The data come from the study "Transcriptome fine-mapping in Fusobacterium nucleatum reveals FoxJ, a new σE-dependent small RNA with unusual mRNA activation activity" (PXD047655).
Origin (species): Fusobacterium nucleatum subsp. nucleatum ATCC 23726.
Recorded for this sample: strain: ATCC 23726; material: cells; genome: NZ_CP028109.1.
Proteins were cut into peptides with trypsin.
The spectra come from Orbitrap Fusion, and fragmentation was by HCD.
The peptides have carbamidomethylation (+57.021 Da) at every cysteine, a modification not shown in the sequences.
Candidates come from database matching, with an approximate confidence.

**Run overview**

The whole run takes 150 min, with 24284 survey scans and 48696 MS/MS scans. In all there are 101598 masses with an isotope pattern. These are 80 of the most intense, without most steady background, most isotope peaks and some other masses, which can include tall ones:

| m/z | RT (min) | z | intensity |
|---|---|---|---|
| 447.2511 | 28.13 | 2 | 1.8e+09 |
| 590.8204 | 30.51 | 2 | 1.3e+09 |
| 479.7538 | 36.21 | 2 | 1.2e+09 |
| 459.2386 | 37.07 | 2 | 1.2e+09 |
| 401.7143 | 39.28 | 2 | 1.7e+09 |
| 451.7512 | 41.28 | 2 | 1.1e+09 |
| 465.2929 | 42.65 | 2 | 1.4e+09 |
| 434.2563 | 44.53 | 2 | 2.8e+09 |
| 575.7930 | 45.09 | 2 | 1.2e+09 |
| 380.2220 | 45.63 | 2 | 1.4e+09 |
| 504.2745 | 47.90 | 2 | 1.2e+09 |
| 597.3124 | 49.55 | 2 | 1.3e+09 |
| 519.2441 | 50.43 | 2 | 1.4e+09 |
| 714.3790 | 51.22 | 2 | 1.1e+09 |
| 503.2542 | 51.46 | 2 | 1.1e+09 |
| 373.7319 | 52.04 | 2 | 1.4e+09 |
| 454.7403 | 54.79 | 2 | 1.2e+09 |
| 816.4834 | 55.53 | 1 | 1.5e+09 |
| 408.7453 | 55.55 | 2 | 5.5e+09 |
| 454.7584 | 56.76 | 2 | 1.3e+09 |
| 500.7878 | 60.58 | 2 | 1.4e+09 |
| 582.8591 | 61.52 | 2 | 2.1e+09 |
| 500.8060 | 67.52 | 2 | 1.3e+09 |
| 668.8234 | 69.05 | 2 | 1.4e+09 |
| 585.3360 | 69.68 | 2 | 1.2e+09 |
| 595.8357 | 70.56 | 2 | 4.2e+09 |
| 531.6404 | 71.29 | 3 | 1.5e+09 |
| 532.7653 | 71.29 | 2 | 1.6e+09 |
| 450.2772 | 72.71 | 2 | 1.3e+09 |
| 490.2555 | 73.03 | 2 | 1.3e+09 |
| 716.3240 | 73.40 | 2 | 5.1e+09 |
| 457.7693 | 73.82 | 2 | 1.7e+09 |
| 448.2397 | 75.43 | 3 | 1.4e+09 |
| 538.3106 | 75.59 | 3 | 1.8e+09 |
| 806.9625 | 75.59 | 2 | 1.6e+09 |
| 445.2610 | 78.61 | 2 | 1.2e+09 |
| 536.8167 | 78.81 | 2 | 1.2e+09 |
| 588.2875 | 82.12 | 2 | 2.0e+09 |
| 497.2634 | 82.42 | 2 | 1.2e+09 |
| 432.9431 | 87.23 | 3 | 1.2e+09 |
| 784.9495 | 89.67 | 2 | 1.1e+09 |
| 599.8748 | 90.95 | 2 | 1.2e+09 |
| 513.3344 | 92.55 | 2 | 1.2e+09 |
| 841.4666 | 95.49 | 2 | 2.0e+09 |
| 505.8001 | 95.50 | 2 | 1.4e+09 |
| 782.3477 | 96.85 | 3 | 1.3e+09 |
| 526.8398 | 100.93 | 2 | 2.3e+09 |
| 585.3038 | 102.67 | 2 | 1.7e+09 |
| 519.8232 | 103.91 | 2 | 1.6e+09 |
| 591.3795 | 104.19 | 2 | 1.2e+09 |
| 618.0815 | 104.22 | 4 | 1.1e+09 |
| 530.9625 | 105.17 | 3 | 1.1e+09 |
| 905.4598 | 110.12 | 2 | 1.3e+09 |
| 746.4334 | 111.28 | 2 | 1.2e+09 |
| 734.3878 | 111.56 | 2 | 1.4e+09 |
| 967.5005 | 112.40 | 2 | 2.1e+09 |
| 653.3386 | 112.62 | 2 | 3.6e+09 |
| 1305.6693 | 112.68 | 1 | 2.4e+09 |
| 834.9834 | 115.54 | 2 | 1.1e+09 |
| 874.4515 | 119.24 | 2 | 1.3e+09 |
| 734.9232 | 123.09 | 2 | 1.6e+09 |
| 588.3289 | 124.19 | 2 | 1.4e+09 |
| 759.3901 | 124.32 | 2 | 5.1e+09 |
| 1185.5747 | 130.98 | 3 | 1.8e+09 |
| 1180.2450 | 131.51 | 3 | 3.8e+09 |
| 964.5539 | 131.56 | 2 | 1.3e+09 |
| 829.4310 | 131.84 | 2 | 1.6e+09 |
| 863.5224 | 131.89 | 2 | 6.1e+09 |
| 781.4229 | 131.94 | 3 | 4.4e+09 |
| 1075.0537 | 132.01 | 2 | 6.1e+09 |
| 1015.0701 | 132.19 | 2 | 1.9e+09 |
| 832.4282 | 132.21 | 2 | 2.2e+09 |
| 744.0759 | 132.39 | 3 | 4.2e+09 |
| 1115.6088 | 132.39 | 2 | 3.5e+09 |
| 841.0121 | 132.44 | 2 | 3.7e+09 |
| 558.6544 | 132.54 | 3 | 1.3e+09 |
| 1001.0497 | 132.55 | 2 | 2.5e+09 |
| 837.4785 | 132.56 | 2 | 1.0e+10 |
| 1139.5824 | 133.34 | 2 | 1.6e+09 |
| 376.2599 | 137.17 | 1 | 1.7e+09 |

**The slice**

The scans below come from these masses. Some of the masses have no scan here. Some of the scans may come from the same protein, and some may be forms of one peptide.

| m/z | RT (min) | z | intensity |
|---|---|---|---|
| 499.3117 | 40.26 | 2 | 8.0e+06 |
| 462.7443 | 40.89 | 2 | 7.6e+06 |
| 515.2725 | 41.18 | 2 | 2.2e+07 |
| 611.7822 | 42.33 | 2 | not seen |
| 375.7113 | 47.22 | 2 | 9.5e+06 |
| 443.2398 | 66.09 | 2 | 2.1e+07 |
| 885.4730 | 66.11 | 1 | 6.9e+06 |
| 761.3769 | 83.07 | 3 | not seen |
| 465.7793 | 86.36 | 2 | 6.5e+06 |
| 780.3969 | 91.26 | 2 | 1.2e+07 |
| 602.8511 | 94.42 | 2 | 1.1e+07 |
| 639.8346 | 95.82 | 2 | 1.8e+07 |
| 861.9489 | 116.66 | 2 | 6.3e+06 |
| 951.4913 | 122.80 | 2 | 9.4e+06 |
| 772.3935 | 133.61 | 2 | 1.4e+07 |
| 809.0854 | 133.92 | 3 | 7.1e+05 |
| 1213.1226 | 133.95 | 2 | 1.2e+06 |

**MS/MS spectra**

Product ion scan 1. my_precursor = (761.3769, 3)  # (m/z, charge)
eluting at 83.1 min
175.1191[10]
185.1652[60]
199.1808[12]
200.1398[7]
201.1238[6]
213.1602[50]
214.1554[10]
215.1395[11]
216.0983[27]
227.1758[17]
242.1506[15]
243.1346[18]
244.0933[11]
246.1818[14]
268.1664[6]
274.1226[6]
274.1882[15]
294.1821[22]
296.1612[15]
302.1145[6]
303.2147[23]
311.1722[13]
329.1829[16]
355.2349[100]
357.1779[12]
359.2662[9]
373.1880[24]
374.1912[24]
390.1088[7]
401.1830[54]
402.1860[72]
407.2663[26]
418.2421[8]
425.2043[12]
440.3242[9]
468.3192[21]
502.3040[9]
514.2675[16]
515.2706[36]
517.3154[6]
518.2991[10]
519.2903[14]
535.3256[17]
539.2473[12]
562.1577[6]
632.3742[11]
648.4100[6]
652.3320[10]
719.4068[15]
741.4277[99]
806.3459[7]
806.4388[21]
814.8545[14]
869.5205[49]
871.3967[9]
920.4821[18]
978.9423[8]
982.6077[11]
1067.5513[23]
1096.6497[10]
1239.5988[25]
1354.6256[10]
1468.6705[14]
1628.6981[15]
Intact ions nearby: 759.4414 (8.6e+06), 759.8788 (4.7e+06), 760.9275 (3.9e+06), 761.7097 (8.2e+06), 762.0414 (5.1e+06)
Rank 1: VLLSQICNDGDFNSSLTDRK, 99%
From: UPF0597 protein FN1147 (FN1147, Q8REF9)
Fragment annotation: 185.1652 a(2), 213.1602 b(2), 303.2147 y(2), 311.1722 internal LSQ-H2O, 329.1829 internal LSQ, 390.1088 internal CND, 418.2421 y(3), 519.2903 y(4), 632.3742 y(5), 719.4068 y(6), 806.3459 y(14)-NH3++, 806.4388 y(7), 814.8545 y(14)++, 871.3967 y(15)++, 920.4821 y(8), 978.9423 y(17)++, 1067.5513 y(9), 1239.5988 y(11), 1354.6256 y(12), 1468.6705 y(13), 1628.6981 y(14)

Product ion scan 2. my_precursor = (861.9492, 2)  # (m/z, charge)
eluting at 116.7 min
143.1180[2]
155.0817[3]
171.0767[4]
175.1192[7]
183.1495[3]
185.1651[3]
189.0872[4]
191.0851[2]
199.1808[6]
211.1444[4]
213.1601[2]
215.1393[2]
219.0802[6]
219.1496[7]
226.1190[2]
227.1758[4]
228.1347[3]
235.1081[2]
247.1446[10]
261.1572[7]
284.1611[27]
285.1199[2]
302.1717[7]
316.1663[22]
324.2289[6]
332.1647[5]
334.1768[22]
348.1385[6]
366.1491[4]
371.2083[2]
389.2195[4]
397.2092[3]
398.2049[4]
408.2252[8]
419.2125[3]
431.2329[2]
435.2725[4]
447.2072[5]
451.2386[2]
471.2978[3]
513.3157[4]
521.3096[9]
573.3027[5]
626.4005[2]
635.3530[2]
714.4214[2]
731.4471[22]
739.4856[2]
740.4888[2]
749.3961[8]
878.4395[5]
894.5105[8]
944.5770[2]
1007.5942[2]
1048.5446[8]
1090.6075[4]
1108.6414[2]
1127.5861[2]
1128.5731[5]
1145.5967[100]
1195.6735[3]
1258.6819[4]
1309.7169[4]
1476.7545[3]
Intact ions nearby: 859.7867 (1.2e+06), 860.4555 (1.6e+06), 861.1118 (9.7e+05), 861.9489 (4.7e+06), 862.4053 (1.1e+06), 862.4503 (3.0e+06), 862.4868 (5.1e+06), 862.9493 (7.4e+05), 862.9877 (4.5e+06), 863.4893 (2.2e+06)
Rank 1: VFSMIPGLENAEFIR, 99%
From: Methylenetetrahydrofolate--tRNA-(uracil-5-)-methyltransferase TrmFO (trmFO, Q8REM9)
Fragment annotation: 155.0817 internal PG, 175.1192 y(1), 183.1495 internal IP-CO, 191.0851 internal SM-CO, 211.1444 internal IP, 219.0802 internal SM, 219.1496 a(2), 235.1081 internal FS, 247.1446 b(2), 316.1663 b(3)-H2O, 332.1647 internal SMI, 334.1768 b(3), 348.1385 internal FSM-H2O, 366.1491 internal FSM, 397.2092 internal PGLE, 435.2725 y(3), 447.2072 b(4)-H2O, 573.3027 y(10)++, 635.3530 y(5), 749.3961 y(6), 878.4395 y(7), 1048.5446 y(9), 1127.5861 y(10)-H2O, 1128.5731 y(10)-NH3, 1145.5967 y(10), 1258.6819 y(11), 1476.7545 y(13)
Likely co-fragmented peptide: STLINSTLYPILFNK (2+), giving 189.0872 b(2), 261.1572 y(2), 302.1717 b(3), 408.2252 y(3), 521.3096 y(4), 731.4471 y(6), 894.5105 y(7), 1007.5942 y(8), 1108.6414 y(9), 1195.6735 y(10), 1309.7169 y(11)

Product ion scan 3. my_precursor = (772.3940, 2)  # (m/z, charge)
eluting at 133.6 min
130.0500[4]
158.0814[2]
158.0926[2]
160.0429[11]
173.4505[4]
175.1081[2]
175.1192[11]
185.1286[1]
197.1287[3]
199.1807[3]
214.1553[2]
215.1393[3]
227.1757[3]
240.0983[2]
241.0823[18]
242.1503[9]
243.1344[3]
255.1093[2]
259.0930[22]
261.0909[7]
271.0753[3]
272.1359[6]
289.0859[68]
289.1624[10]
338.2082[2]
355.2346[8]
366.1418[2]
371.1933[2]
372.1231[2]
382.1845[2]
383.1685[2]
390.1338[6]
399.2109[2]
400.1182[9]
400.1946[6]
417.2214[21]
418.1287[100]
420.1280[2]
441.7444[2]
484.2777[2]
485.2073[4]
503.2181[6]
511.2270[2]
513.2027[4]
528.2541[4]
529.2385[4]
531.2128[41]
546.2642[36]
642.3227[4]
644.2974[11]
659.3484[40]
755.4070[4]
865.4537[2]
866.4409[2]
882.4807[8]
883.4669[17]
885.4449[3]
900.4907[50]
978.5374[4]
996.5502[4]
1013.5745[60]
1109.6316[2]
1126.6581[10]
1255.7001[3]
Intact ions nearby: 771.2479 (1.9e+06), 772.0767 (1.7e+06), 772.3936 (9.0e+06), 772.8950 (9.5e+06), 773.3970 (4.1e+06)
Rank 1: no reliable match

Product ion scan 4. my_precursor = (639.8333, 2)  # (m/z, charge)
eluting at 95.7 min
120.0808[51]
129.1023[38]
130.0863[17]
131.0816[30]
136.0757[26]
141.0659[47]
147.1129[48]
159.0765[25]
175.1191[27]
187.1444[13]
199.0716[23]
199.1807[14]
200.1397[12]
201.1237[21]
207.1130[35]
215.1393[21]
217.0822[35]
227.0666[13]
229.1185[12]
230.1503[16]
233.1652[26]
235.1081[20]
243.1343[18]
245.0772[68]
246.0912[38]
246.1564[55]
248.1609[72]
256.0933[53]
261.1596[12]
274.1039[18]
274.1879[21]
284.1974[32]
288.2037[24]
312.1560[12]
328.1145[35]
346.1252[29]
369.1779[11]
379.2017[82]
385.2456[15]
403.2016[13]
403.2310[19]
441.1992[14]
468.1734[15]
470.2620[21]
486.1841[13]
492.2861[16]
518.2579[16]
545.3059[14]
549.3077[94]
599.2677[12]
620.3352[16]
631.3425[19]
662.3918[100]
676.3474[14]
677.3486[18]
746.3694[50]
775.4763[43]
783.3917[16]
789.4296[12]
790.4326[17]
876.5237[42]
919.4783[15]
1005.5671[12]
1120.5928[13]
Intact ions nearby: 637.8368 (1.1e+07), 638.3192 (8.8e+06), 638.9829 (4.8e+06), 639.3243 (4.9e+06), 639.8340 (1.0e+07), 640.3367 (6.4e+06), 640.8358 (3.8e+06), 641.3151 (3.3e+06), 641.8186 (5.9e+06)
Rank 1: GTDETILGIMTK, 99%
From: UPF0597 protein FN1147 (FN1147, Q8REF9)
Fragment annotation: 129.1023 y(1)-H2O, 130.0863 y(1)-NH3, 131.0816 a(2), 141.0659 b(2)-H2O, 147.1129 y(1), 159.0765 b(2), 187.1444 internal TI-CO, 199.0716 internal TD-H2O, 215.1393 internal TI, 217.0822 internal TD, 227.0666 internal DE-H2O, 230.1503 y(2)-H2O, 245.0772 internal DE, 248.1609 y(2), 256.0933 b(3)-H2O, 274.1039 b(3), 284.1974 internal ILG, 328.1145 internal TDE-H2O, 346.1252 internal TDE, 379.2017 y(3), 385.2456 internal TILG, 403.2016 internal GIMT, 486.1841 b(5)-H2O, 492.2861 y(4), 549.3077 y(5), 599.2677 b(6)-H2O, 662.3918 y(6), 775.4763 y(7), 876.5237 y(8), 1005.5671 y(9), 1120.5928 y(10)

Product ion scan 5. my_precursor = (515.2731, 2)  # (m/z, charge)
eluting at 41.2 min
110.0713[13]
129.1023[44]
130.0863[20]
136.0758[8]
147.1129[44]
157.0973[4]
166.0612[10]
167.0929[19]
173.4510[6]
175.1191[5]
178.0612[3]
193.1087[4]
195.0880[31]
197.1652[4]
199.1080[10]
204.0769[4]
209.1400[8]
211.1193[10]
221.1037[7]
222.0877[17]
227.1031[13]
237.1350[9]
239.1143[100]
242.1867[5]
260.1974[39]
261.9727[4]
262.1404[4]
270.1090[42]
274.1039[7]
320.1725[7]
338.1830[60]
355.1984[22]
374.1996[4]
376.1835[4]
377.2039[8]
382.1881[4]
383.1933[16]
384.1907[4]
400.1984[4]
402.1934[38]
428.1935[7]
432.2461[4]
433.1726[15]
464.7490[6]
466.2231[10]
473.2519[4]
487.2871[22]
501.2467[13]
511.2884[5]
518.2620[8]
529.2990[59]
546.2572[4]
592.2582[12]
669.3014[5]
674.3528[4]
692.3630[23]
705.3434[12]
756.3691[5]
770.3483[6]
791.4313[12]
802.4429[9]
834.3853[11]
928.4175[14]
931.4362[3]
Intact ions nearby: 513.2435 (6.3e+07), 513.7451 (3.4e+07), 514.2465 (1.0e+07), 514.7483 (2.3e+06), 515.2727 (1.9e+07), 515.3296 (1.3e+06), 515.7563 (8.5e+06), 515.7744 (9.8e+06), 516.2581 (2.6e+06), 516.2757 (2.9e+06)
Rank 1: THVYPGDIK, 99%
From: UPF0597 protein FN1147 (FN1147, Q8REF9)
Fragment annotation: 110.0713 immonium H, 129.1023 y(1)-H2O, 130.0863 y(1)-NH3, 136.0758 immonium Y, 147.1129 y(1), 209.1400 internal HV-CO, 211.1193 a(2), 221.1037 b(2)-H2O, 237.1350 internal HV, 239.1143 b(2), 242.1867 y(2)-H2O, 260.1974 y(2), 270.1090 internal PGD, 320.1725 b(3)-H2O, 338.1830 b(3), 383.1933 internal PGDI, 400.1984 internal HVY, 432.2461 y(4), 433.1726 internal YPGD, 464.7490 y(8)++, 473.2519 a(4), 501.2467 b(4), 511.2884 y(5)-H2O, 529.2990 y(5), 674.3528 y(6)-H2O, 692.3630 y(6), 770.3483 b(7), 791.4313 y(7)
Likely co-fragmented peptide: VPEISENDK (2+), giving 262.1404 y(2), 376.1835 y(3), 592.2582 y(5), 705.3434 y(6), 834.3853 y(7), 931.4362 y(8)

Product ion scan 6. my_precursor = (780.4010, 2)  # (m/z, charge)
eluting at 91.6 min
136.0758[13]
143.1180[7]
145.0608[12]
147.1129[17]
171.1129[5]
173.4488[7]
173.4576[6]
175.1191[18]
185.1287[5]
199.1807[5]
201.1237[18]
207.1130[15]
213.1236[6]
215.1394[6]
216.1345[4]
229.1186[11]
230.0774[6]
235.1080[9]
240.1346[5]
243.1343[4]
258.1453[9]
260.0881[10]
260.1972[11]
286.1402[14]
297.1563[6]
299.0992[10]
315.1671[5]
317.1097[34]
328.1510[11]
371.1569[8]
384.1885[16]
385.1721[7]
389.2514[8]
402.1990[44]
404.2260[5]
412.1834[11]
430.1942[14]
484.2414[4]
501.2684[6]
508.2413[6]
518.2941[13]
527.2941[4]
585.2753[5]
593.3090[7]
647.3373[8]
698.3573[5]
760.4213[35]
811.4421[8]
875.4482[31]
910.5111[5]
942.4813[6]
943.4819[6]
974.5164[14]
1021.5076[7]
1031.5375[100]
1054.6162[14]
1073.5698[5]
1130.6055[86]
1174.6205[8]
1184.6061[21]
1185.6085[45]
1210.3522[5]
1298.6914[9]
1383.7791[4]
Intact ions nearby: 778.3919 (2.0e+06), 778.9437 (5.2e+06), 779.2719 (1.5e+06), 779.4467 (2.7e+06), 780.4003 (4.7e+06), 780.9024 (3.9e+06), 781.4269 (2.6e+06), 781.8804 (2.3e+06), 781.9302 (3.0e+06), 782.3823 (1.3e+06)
Rank 1: SGDGIVGVDIEETIR, 99%
From: UPF0597 protein FN1147 (FN1147, Q8REF9)
Fragment annotation: 143.1180 internal GI-CO, 145.0608 b(2), 171.1129 internal GI, 175.1191 y(1), 201.1237 internal DI-CO, 215.1394 internal TI, 229.1186 internal DI, 230.0774 internal GDG, 243.1343 internal IE, 260.0881 b(3), 286.1402 internal DGI, 299.0992 b(4)-H2O, 317.1097 b(4), 389.2514 y(3), 402.1990 a(5), 412.1834 b(5)-H2O, 430.1942 b(5), 501.2684 y(4)-NH3, 518.2941 y(4), 647.3373 y(5), 760.4213 y(6), 875.4482 y(7), 974.5164 y(8), 1031.5375 y(9), 1130.6055 y(10)

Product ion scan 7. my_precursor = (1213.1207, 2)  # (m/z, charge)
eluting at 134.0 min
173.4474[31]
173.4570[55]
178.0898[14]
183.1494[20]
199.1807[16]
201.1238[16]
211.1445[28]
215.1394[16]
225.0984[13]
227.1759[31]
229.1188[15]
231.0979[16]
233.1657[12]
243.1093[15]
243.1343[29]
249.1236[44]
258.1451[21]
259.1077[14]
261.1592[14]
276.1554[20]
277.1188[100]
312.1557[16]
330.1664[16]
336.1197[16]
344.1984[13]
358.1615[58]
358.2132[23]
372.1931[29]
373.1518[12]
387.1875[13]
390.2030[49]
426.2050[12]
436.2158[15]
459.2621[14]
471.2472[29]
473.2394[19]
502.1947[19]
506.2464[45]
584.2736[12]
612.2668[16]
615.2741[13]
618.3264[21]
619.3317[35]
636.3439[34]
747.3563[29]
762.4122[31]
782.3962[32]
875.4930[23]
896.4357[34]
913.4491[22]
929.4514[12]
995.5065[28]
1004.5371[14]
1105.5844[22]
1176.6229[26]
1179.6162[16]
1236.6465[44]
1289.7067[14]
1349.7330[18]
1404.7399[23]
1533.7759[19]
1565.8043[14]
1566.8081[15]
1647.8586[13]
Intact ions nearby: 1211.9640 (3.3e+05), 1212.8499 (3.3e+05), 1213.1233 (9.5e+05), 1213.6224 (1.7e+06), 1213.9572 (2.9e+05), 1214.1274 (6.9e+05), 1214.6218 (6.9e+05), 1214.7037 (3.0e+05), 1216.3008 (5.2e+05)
Rank 1: EFILEDISEIGAIVNYITEEK, 99%
From: Methylenetetrahydrofolate--tRNA-(uracil-5-)-methyltransferase TrmFO (trmFO, Q8REM9)
Fragment annotation: 249.1236 a(2), 258.1451 y(2)-H2O, 259.1077 b(2)-H2O, 276.1554 y(2), 277.1188 b(2), 312.1557 internal ISE-H2O, 330.1664 internal ISE, 358.1615 internal LED, 372.1931 b(3)-H2O, 387.1875 y(3)-H2O, 390.2030 b(3), 471.2472 internal ILED, 506.2464 y(4), 619.3317 y(5), 747.3563 b(6), 782.3962 y(6), 896.4357 y(7), 995.5065 y(8), 1179.6162 y(10), 1236.6465 y(11), 1349.7330 y(12), 1565.8043 y(14), 1566.8081 y(14) isotope

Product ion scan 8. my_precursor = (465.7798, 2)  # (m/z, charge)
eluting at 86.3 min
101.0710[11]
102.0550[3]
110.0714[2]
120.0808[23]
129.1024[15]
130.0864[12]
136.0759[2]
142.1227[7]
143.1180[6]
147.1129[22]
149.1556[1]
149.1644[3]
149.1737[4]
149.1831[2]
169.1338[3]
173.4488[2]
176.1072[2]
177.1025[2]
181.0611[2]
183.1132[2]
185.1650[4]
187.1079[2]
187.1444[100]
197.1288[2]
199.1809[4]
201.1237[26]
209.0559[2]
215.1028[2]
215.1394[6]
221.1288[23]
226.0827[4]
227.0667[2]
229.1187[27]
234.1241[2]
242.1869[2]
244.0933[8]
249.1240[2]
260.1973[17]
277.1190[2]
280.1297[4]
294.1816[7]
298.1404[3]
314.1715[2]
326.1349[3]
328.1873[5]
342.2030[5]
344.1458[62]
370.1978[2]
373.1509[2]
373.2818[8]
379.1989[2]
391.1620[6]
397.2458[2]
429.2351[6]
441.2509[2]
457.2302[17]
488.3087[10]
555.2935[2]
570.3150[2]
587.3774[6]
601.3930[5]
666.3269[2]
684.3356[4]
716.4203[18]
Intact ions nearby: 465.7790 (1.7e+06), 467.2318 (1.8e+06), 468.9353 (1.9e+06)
Rank 1: TIDIDLIK, 98%
From: UPF0597 protein FN1147 (FN1147, Q8REF9)
Fragment annotation: 129.1024 y(1)-H2O, 130.0864 y(1)-NH3, 147.1129 y(1), 187.1444 a(2), 197.1288 b(2)-H2O, 215.1394 b(2), 242.1869 y(2)-H2O, 260.1973 y(2), 342.2030 internal IDI, 344.1458 internal DID, 373.2818 y(3), 457.2302 internal IDID, 488.3087 y(4), 601.3930 y(5), 716.4203 y(6)

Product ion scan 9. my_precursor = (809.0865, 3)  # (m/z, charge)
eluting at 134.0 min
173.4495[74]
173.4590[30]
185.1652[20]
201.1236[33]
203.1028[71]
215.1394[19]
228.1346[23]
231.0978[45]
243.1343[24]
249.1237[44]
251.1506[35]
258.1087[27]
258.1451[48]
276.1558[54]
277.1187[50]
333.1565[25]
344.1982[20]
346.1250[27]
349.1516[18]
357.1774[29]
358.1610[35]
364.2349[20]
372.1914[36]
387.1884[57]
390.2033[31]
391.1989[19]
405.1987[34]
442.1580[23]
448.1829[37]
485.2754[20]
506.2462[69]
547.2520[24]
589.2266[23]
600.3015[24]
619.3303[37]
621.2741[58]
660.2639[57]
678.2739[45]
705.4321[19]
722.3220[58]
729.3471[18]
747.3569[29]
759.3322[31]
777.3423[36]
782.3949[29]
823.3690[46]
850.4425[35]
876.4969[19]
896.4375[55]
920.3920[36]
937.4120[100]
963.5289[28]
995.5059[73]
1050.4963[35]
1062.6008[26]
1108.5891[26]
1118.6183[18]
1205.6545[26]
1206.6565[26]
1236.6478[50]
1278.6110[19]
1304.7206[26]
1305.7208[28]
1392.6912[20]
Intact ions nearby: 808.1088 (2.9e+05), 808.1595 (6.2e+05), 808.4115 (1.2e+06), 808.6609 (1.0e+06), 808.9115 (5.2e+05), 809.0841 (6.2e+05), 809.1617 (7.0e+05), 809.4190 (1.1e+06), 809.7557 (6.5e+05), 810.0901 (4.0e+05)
The same neutral mass as scan 7, in a different charge state and at about the same time. Shared peaks include scan 7's b(6), y(2), y(4), y(5), y(6), y(7), y(8) and y(11).
Rank 1: EFILEDISEIGAIVNYITEEK, 99%
From: Methylenetetrahydrofolate--tRNA-(uracil-5-)-methyltransferase TrmFO (trmFO, Q8REM9)
Fragment annotation: 203.1028 y(3)++, 249.1237 a(2), 258.1451 y(2)-H2O, 276.1558 y(2), 277.1187 b(2), 358.1610 internal LED, 372.1914 b(3)-H2O, 387.1884 y(3)-H2O, 390.2033 b(3), 391.1989 internal NYI, 405.1987 y(3), 485.2754 b(4)-H2O, 506.2462 y(4), 619.3303 y(5), 729.3471 b(6)-H2O, 747.3569 b(6), 782.3949 y(6), 896.4375 y(7), 995.5059 y(8), 1108.5891 y(9), 1236.6478 y(11)
Likely co-fragmented peptide: TEDGGFAVVSGVQEVIHLIEVLNTTSEEEK (4+), giving 231.0978 b(2), 346.1250 b(3), 621.2741 y(5), 678.2739 b(7), 722.3220 y(6), 777.3423 b(8), 823.3690 y(7), 937.4120 y(8), 1050.4963 y(9), 1278.6110 y(11)

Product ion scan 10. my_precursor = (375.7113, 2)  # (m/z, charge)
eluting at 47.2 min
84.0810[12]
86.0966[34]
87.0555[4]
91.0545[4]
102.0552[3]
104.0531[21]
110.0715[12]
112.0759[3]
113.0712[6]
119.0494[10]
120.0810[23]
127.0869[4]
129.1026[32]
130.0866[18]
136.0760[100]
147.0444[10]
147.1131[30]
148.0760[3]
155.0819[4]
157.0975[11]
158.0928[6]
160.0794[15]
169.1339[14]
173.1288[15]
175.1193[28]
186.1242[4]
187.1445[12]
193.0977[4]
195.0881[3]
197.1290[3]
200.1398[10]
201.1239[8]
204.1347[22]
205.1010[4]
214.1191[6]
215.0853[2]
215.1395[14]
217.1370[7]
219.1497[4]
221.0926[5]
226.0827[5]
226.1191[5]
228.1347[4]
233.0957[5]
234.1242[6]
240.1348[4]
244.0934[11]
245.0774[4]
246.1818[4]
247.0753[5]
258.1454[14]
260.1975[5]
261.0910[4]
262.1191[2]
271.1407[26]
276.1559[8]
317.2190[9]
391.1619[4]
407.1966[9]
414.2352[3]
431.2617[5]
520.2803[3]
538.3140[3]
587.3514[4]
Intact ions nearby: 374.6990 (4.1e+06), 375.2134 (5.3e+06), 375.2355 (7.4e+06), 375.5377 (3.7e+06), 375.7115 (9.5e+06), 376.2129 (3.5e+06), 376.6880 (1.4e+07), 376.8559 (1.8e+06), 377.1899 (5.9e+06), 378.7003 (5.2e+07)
Rank 1: YGVNIGK, 99%
From: UPF0597 protein FN1147 (FN1147, Q8REF9)
Fragment annotation: 84.0810 immonium K-NH3, 86.0966 immonium L/I, 87.0555 immonium N, 129.1026 y(1)-H2O, 130.0866 y(1)-NH3, 136.0760 immonium Y, 147.1131 y(1), 186.1242 y(2)-H2O, 193.0977 a(2), 204.1347 y(2), 221.0926 b(2), 271.1407 internal GVN, 317.2190 y(3), 414.2352 y(4)-NH3, 431.2617 y(4), 587.3514 y(6)

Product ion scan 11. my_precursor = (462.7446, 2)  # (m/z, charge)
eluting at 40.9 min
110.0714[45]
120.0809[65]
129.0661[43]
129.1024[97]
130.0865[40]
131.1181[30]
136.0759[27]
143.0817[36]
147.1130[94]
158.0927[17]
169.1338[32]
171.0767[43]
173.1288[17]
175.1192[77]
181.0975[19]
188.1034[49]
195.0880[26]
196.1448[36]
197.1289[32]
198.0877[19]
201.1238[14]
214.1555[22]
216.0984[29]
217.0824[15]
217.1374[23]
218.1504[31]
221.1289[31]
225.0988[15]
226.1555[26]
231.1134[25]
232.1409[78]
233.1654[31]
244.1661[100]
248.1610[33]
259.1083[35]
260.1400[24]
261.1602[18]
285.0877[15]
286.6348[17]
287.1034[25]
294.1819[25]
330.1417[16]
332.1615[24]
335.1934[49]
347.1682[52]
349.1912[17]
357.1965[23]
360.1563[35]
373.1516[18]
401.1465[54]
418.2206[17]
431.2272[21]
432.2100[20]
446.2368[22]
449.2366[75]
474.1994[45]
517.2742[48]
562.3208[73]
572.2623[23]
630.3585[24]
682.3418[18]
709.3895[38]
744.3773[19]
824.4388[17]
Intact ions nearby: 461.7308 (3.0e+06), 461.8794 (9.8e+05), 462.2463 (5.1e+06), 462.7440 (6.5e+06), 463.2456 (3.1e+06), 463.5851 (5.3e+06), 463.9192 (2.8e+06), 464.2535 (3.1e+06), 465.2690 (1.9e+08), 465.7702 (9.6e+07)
Rank 1: NTFINSTK, 99%
From: Methylenetetrahydrofolate--tRNA-(uracil-5-)-methyltransferase TrmFO (trmFO, Q8REM9)
Fragment annotation: 120.0809 immonium F, 129.1024 y(1)-H2O, 130.0865 y(1)-NH3, 147.1130 y(1), 188.1034 a(2), 198.0877 b(2)-H2O, 216.0984 b(2), 248.1610 y(2), 335.1934 y(3), 431.2272 y(4)-H2O, 432.2100 y(4)-NH3, 449.2366 y(4), 562.3208 y(5), 709.3895 y(6)

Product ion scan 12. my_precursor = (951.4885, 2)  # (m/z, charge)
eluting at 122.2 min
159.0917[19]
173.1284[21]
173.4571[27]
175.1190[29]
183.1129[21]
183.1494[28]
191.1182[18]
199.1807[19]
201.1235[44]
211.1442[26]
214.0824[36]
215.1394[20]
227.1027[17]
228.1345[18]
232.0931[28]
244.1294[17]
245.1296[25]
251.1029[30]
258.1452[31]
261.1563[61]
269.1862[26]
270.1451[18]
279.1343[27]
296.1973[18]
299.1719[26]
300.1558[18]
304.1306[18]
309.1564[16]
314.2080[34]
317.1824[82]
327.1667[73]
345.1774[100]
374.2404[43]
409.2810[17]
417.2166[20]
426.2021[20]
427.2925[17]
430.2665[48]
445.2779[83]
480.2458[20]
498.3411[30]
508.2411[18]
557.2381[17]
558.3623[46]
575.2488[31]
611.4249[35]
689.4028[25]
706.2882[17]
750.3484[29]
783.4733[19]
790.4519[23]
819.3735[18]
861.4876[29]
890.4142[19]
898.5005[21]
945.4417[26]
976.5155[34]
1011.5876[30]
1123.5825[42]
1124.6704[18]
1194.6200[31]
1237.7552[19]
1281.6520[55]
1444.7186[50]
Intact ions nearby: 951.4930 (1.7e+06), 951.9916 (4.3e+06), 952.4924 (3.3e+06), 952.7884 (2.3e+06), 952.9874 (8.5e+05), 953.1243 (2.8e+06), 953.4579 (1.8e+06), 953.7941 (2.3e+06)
Rank 1: ISSGIYSAFDATMLALNK, 99%
From: UPF0597 protein FN1147 (FN1147, Q8REF9)
Fragment annotation: 173.1284 a(2), 183.1129 b(2)-H2O, 201.1235 b(2), 214.0824 internal SSG-H2O, 228.1345 internal LN, 232.0931 internal SSG, 244.1294 y(2)-NH3, 251.1029 internal YS, 258.1452 internal SGI, 261.1563 y(2), 270.1451 b(3)-H2O, 299.1719 internal ALN, 304.1306 internal ATM, 317.1824 a(4), 327.1667 b(4)-H2O, 345.1774 b(4), 374.2404 y(3), 417.2166 internal ATML, 445.2779 y(4), 480.2458 y(9)-NH3++, 558.3623 y(5), 689.4028 y(6), 790.4519 y(7), 861.4876 y(8), 976.5155 y(9), 1123.5825 y(10), 1194.6200 y(11), 1281.6520 y(12), 1444.7186 y(13)

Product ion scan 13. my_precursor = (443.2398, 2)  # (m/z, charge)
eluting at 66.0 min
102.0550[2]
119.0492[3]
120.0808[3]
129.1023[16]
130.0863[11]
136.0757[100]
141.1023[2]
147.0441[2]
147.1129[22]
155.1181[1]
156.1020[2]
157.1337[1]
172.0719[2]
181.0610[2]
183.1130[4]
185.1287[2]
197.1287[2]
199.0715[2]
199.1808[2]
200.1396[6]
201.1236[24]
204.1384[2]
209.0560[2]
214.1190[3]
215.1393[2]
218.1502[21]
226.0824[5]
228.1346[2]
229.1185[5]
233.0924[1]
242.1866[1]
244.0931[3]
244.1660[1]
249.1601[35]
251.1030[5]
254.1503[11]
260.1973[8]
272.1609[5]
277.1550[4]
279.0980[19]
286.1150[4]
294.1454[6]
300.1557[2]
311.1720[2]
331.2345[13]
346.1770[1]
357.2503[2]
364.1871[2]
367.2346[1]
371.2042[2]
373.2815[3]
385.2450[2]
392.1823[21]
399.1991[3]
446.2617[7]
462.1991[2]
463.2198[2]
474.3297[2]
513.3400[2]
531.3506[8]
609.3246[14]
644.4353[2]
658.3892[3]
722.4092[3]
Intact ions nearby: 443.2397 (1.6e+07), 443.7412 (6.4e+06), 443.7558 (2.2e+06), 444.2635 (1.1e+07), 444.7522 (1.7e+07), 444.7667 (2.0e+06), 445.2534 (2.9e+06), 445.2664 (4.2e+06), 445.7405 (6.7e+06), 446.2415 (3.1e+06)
Rank 1: YIYDLAK, 95%
From: UPF0597 protein FN1147 (FN1147, Q8REF9)
Fragment annotation: 129.1023 y(1)-H2O, 130.0863 y(1)-NH3, 136.0757 immonium Y, 147.1129 y(1), 157.1337 internal LA-CO, 185.1287 internal LA, 200.1396 y(2)-H2O, 201.1236 y(2)-NH3, 218.1502 y(2), 229.1185 internal DL, 249.1601 a(2), 251.1030 internal YD-CO, 277.1550 b(2), 279.0980 internal YD, 300.1557 internal DLA, 331.2345 y(3), 392.1823 internal IYD, 446.2617 y(4), 463.2198 internal YDLA, 609.3246 y(5), 722.4092 y(6)

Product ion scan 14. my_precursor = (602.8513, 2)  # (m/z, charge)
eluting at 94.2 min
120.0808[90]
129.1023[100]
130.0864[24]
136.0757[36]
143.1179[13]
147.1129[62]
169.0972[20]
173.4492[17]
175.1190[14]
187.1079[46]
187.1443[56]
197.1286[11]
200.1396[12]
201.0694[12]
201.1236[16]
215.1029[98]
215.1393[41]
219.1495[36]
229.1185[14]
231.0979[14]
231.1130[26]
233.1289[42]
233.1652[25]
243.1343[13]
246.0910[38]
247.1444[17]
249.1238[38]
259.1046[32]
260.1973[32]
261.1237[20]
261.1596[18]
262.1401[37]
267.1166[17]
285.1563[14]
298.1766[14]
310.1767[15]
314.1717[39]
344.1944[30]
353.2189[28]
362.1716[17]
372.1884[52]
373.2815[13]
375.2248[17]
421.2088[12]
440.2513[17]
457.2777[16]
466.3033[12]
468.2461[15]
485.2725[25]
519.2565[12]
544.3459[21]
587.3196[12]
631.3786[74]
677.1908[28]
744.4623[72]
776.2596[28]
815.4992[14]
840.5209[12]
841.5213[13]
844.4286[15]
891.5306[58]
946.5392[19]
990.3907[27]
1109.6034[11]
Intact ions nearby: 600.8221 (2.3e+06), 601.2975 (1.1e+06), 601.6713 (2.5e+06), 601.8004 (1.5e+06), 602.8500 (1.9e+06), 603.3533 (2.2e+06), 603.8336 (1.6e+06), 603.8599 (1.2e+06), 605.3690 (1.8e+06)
Rank 1: VDVFLSGNIIK, 99%
From: UPF0597 protein FN1147 (FN1147, Q8REF9)
Fragment annotation: 120.0808 immonium F, 129.1023 y(1)-H2O, 130.0864 y(1)-NH3, 147.1129 y(1), 187.1079 a(2), 215.1029 b(2), 259.1046 internal SGN, 260.1973 y(2), 285.1563 internal GNI, 314.1717 b(3), 362.1716 internal DVF, 372.1884 internal LSGN, 373.2815 y(3), 544.3459 y(5), 631.3786 y(6), 744.4623 y(7), 891.5306 y(8)

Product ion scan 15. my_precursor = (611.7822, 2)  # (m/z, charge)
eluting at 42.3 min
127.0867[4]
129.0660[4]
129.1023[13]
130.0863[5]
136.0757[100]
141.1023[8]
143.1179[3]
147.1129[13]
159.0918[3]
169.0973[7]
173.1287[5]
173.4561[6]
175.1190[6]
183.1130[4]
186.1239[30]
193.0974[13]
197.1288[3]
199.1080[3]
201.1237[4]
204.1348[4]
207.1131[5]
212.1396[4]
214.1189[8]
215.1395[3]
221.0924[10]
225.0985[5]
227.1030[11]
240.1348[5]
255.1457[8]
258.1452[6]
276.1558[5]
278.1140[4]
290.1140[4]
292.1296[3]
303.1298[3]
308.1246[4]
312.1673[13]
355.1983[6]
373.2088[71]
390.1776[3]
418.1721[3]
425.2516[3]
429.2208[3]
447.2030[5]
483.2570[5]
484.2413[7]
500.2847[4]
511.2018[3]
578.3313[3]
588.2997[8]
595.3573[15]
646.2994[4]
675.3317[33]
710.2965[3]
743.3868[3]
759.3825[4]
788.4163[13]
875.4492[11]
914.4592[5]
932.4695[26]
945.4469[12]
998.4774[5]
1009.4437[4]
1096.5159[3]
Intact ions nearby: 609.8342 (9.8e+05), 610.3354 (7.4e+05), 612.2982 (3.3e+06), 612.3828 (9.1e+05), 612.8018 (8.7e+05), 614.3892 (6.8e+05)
Rank 1: NVGELAQCGM[Oxidation]K, 70%
From: UPF0597 protein FN1147 (FN1147, Q8REF9), if the peptide is right
Fragment annotation: 129.1023 y(1)-H2O, 130.0863 y(1)-NH3, 147.1129 y(1), 186.1239 a(2), 214.1189 b(2), 447.2030 y(4)-CH4SO, 511.2018 y(4), 646.2994 y(6)-CH4SO, 710.2965 y(6), 759.3825 y(7)-CH4SO, 945.4469 y(9)-CH4SO, 1009.4437 y(9)
Likely co-fragmented peptide: AGYGSISSQPEK (2+), giving 129.0660 b(2), 276.1558 y(2), 292.1296 b(3), 373.2088 y(3), 588.2997 y(5), 675.3317 y(6), 788.4163 y(7), 875.4492 y(8), 932.4695 y(9)

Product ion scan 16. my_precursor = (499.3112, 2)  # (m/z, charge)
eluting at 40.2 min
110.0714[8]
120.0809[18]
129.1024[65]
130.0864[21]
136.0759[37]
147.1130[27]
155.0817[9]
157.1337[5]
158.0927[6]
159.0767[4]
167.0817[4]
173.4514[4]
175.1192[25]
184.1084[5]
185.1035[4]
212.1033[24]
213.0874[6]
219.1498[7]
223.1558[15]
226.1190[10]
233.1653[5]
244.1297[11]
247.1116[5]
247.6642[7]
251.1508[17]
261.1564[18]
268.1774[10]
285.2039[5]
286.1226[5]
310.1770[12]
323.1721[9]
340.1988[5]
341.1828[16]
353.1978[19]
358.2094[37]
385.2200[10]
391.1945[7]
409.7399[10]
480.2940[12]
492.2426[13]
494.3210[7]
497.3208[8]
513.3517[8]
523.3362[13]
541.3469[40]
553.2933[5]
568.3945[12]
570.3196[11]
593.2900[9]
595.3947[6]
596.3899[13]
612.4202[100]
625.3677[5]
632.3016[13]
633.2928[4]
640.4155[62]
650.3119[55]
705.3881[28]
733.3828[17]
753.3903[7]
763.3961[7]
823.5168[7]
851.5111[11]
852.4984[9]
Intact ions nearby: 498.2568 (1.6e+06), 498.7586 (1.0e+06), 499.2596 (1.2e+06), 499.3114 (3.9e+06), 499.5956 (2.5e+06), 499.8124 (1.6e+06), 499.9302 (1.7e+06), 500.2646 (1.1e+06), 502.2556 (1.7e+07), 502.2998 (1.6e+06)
Rank 1: RILGTVPNK, 98%
From: UPF0597 protein FN1147 (FN1147, Q8REF9)
Fragment annotation: 129.1024 y(1)-H2O, 130.0864 y(1)-NH3, 147.1130 y(1), 244.1297 y(2)-NH3, 261.1564 y(2), 340.1988 y(3)-H2O, 341.1828 y(3)-NH3, 358.2094 y(3), 513.3517 a(5), 523.3362 b(5)-H2O, 541.3469 b(5), 612.4202 a(6), 640.4155 b(6), 823.5168 a(8), 851.5111 b(8)

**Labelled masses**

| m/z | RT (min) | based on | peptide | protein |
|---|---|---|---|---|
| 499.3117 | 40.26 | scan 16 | RILGTVPNK | FN1147 |
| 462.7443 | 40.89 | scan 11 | NTFINSTK | trmFO |
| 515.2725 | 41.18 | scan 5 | THVYPGDIK | FN1147 |
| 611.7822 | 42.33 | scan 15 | NVGELAQCGM[Oxidation]K (uncertain) | FN1147, if the peptide is right |
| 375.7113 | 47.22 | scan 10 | YGVNIGK | FN1147 |
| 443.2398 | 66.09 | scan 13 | YIYDLAK | FN1147 |
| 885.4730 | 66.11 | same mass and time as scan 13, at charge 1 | YIYDLAK | FN1147 |
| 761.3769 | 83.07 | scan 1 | VLLSQICNDGDFNSSLTDRK | FN1147 |
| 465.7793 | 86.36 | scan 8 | TIDIDLIK | FN1147 |
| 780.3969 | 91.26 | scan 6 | SGDGIVGVDIEETIR | FN1147 |
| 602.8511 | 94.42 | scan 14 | VDVFLSGNIIK | FN1147 |
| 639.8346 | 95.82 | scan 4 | GTDETILGIMTK | FN1147 |
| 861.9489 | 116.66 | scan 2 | VFSMIPGLENAEFIR | trmFO |
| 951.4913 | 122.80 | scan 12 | ISSGIYSAFDATMLALNK | FN1147 |
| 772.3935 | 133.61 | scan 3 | unknown | - |
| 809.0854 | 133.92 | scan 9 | EFILEDISEIGAIVNYITEEK | trmFO |
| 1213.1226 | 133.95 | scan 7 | EFILEDISEIGAIVNYITEEK | trmFO |

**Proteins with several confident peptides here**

- Scans 1, 4, 5, 6, 8, 10, 12, 13, 14 and 16: 10 peptides of UPF0597 protein FN1147 (FN1147, Q8REF9). These scans cover residues 37-56, 114-122, 156-175, 181-195, 217-223, 368-385, 390-404 and 416-427 of its 427 residues. Scan 15 may belong here too.
- Scans 2, 7, 9 and 11: 3 peptides of Methylenetetrahydrofolate--tRNA-(uracil-5-)-methyltransferase TrmFO (trmFO, Q8REM9). These scans cover residues 292-306, 313-320 and 369-389 of its 434 residues.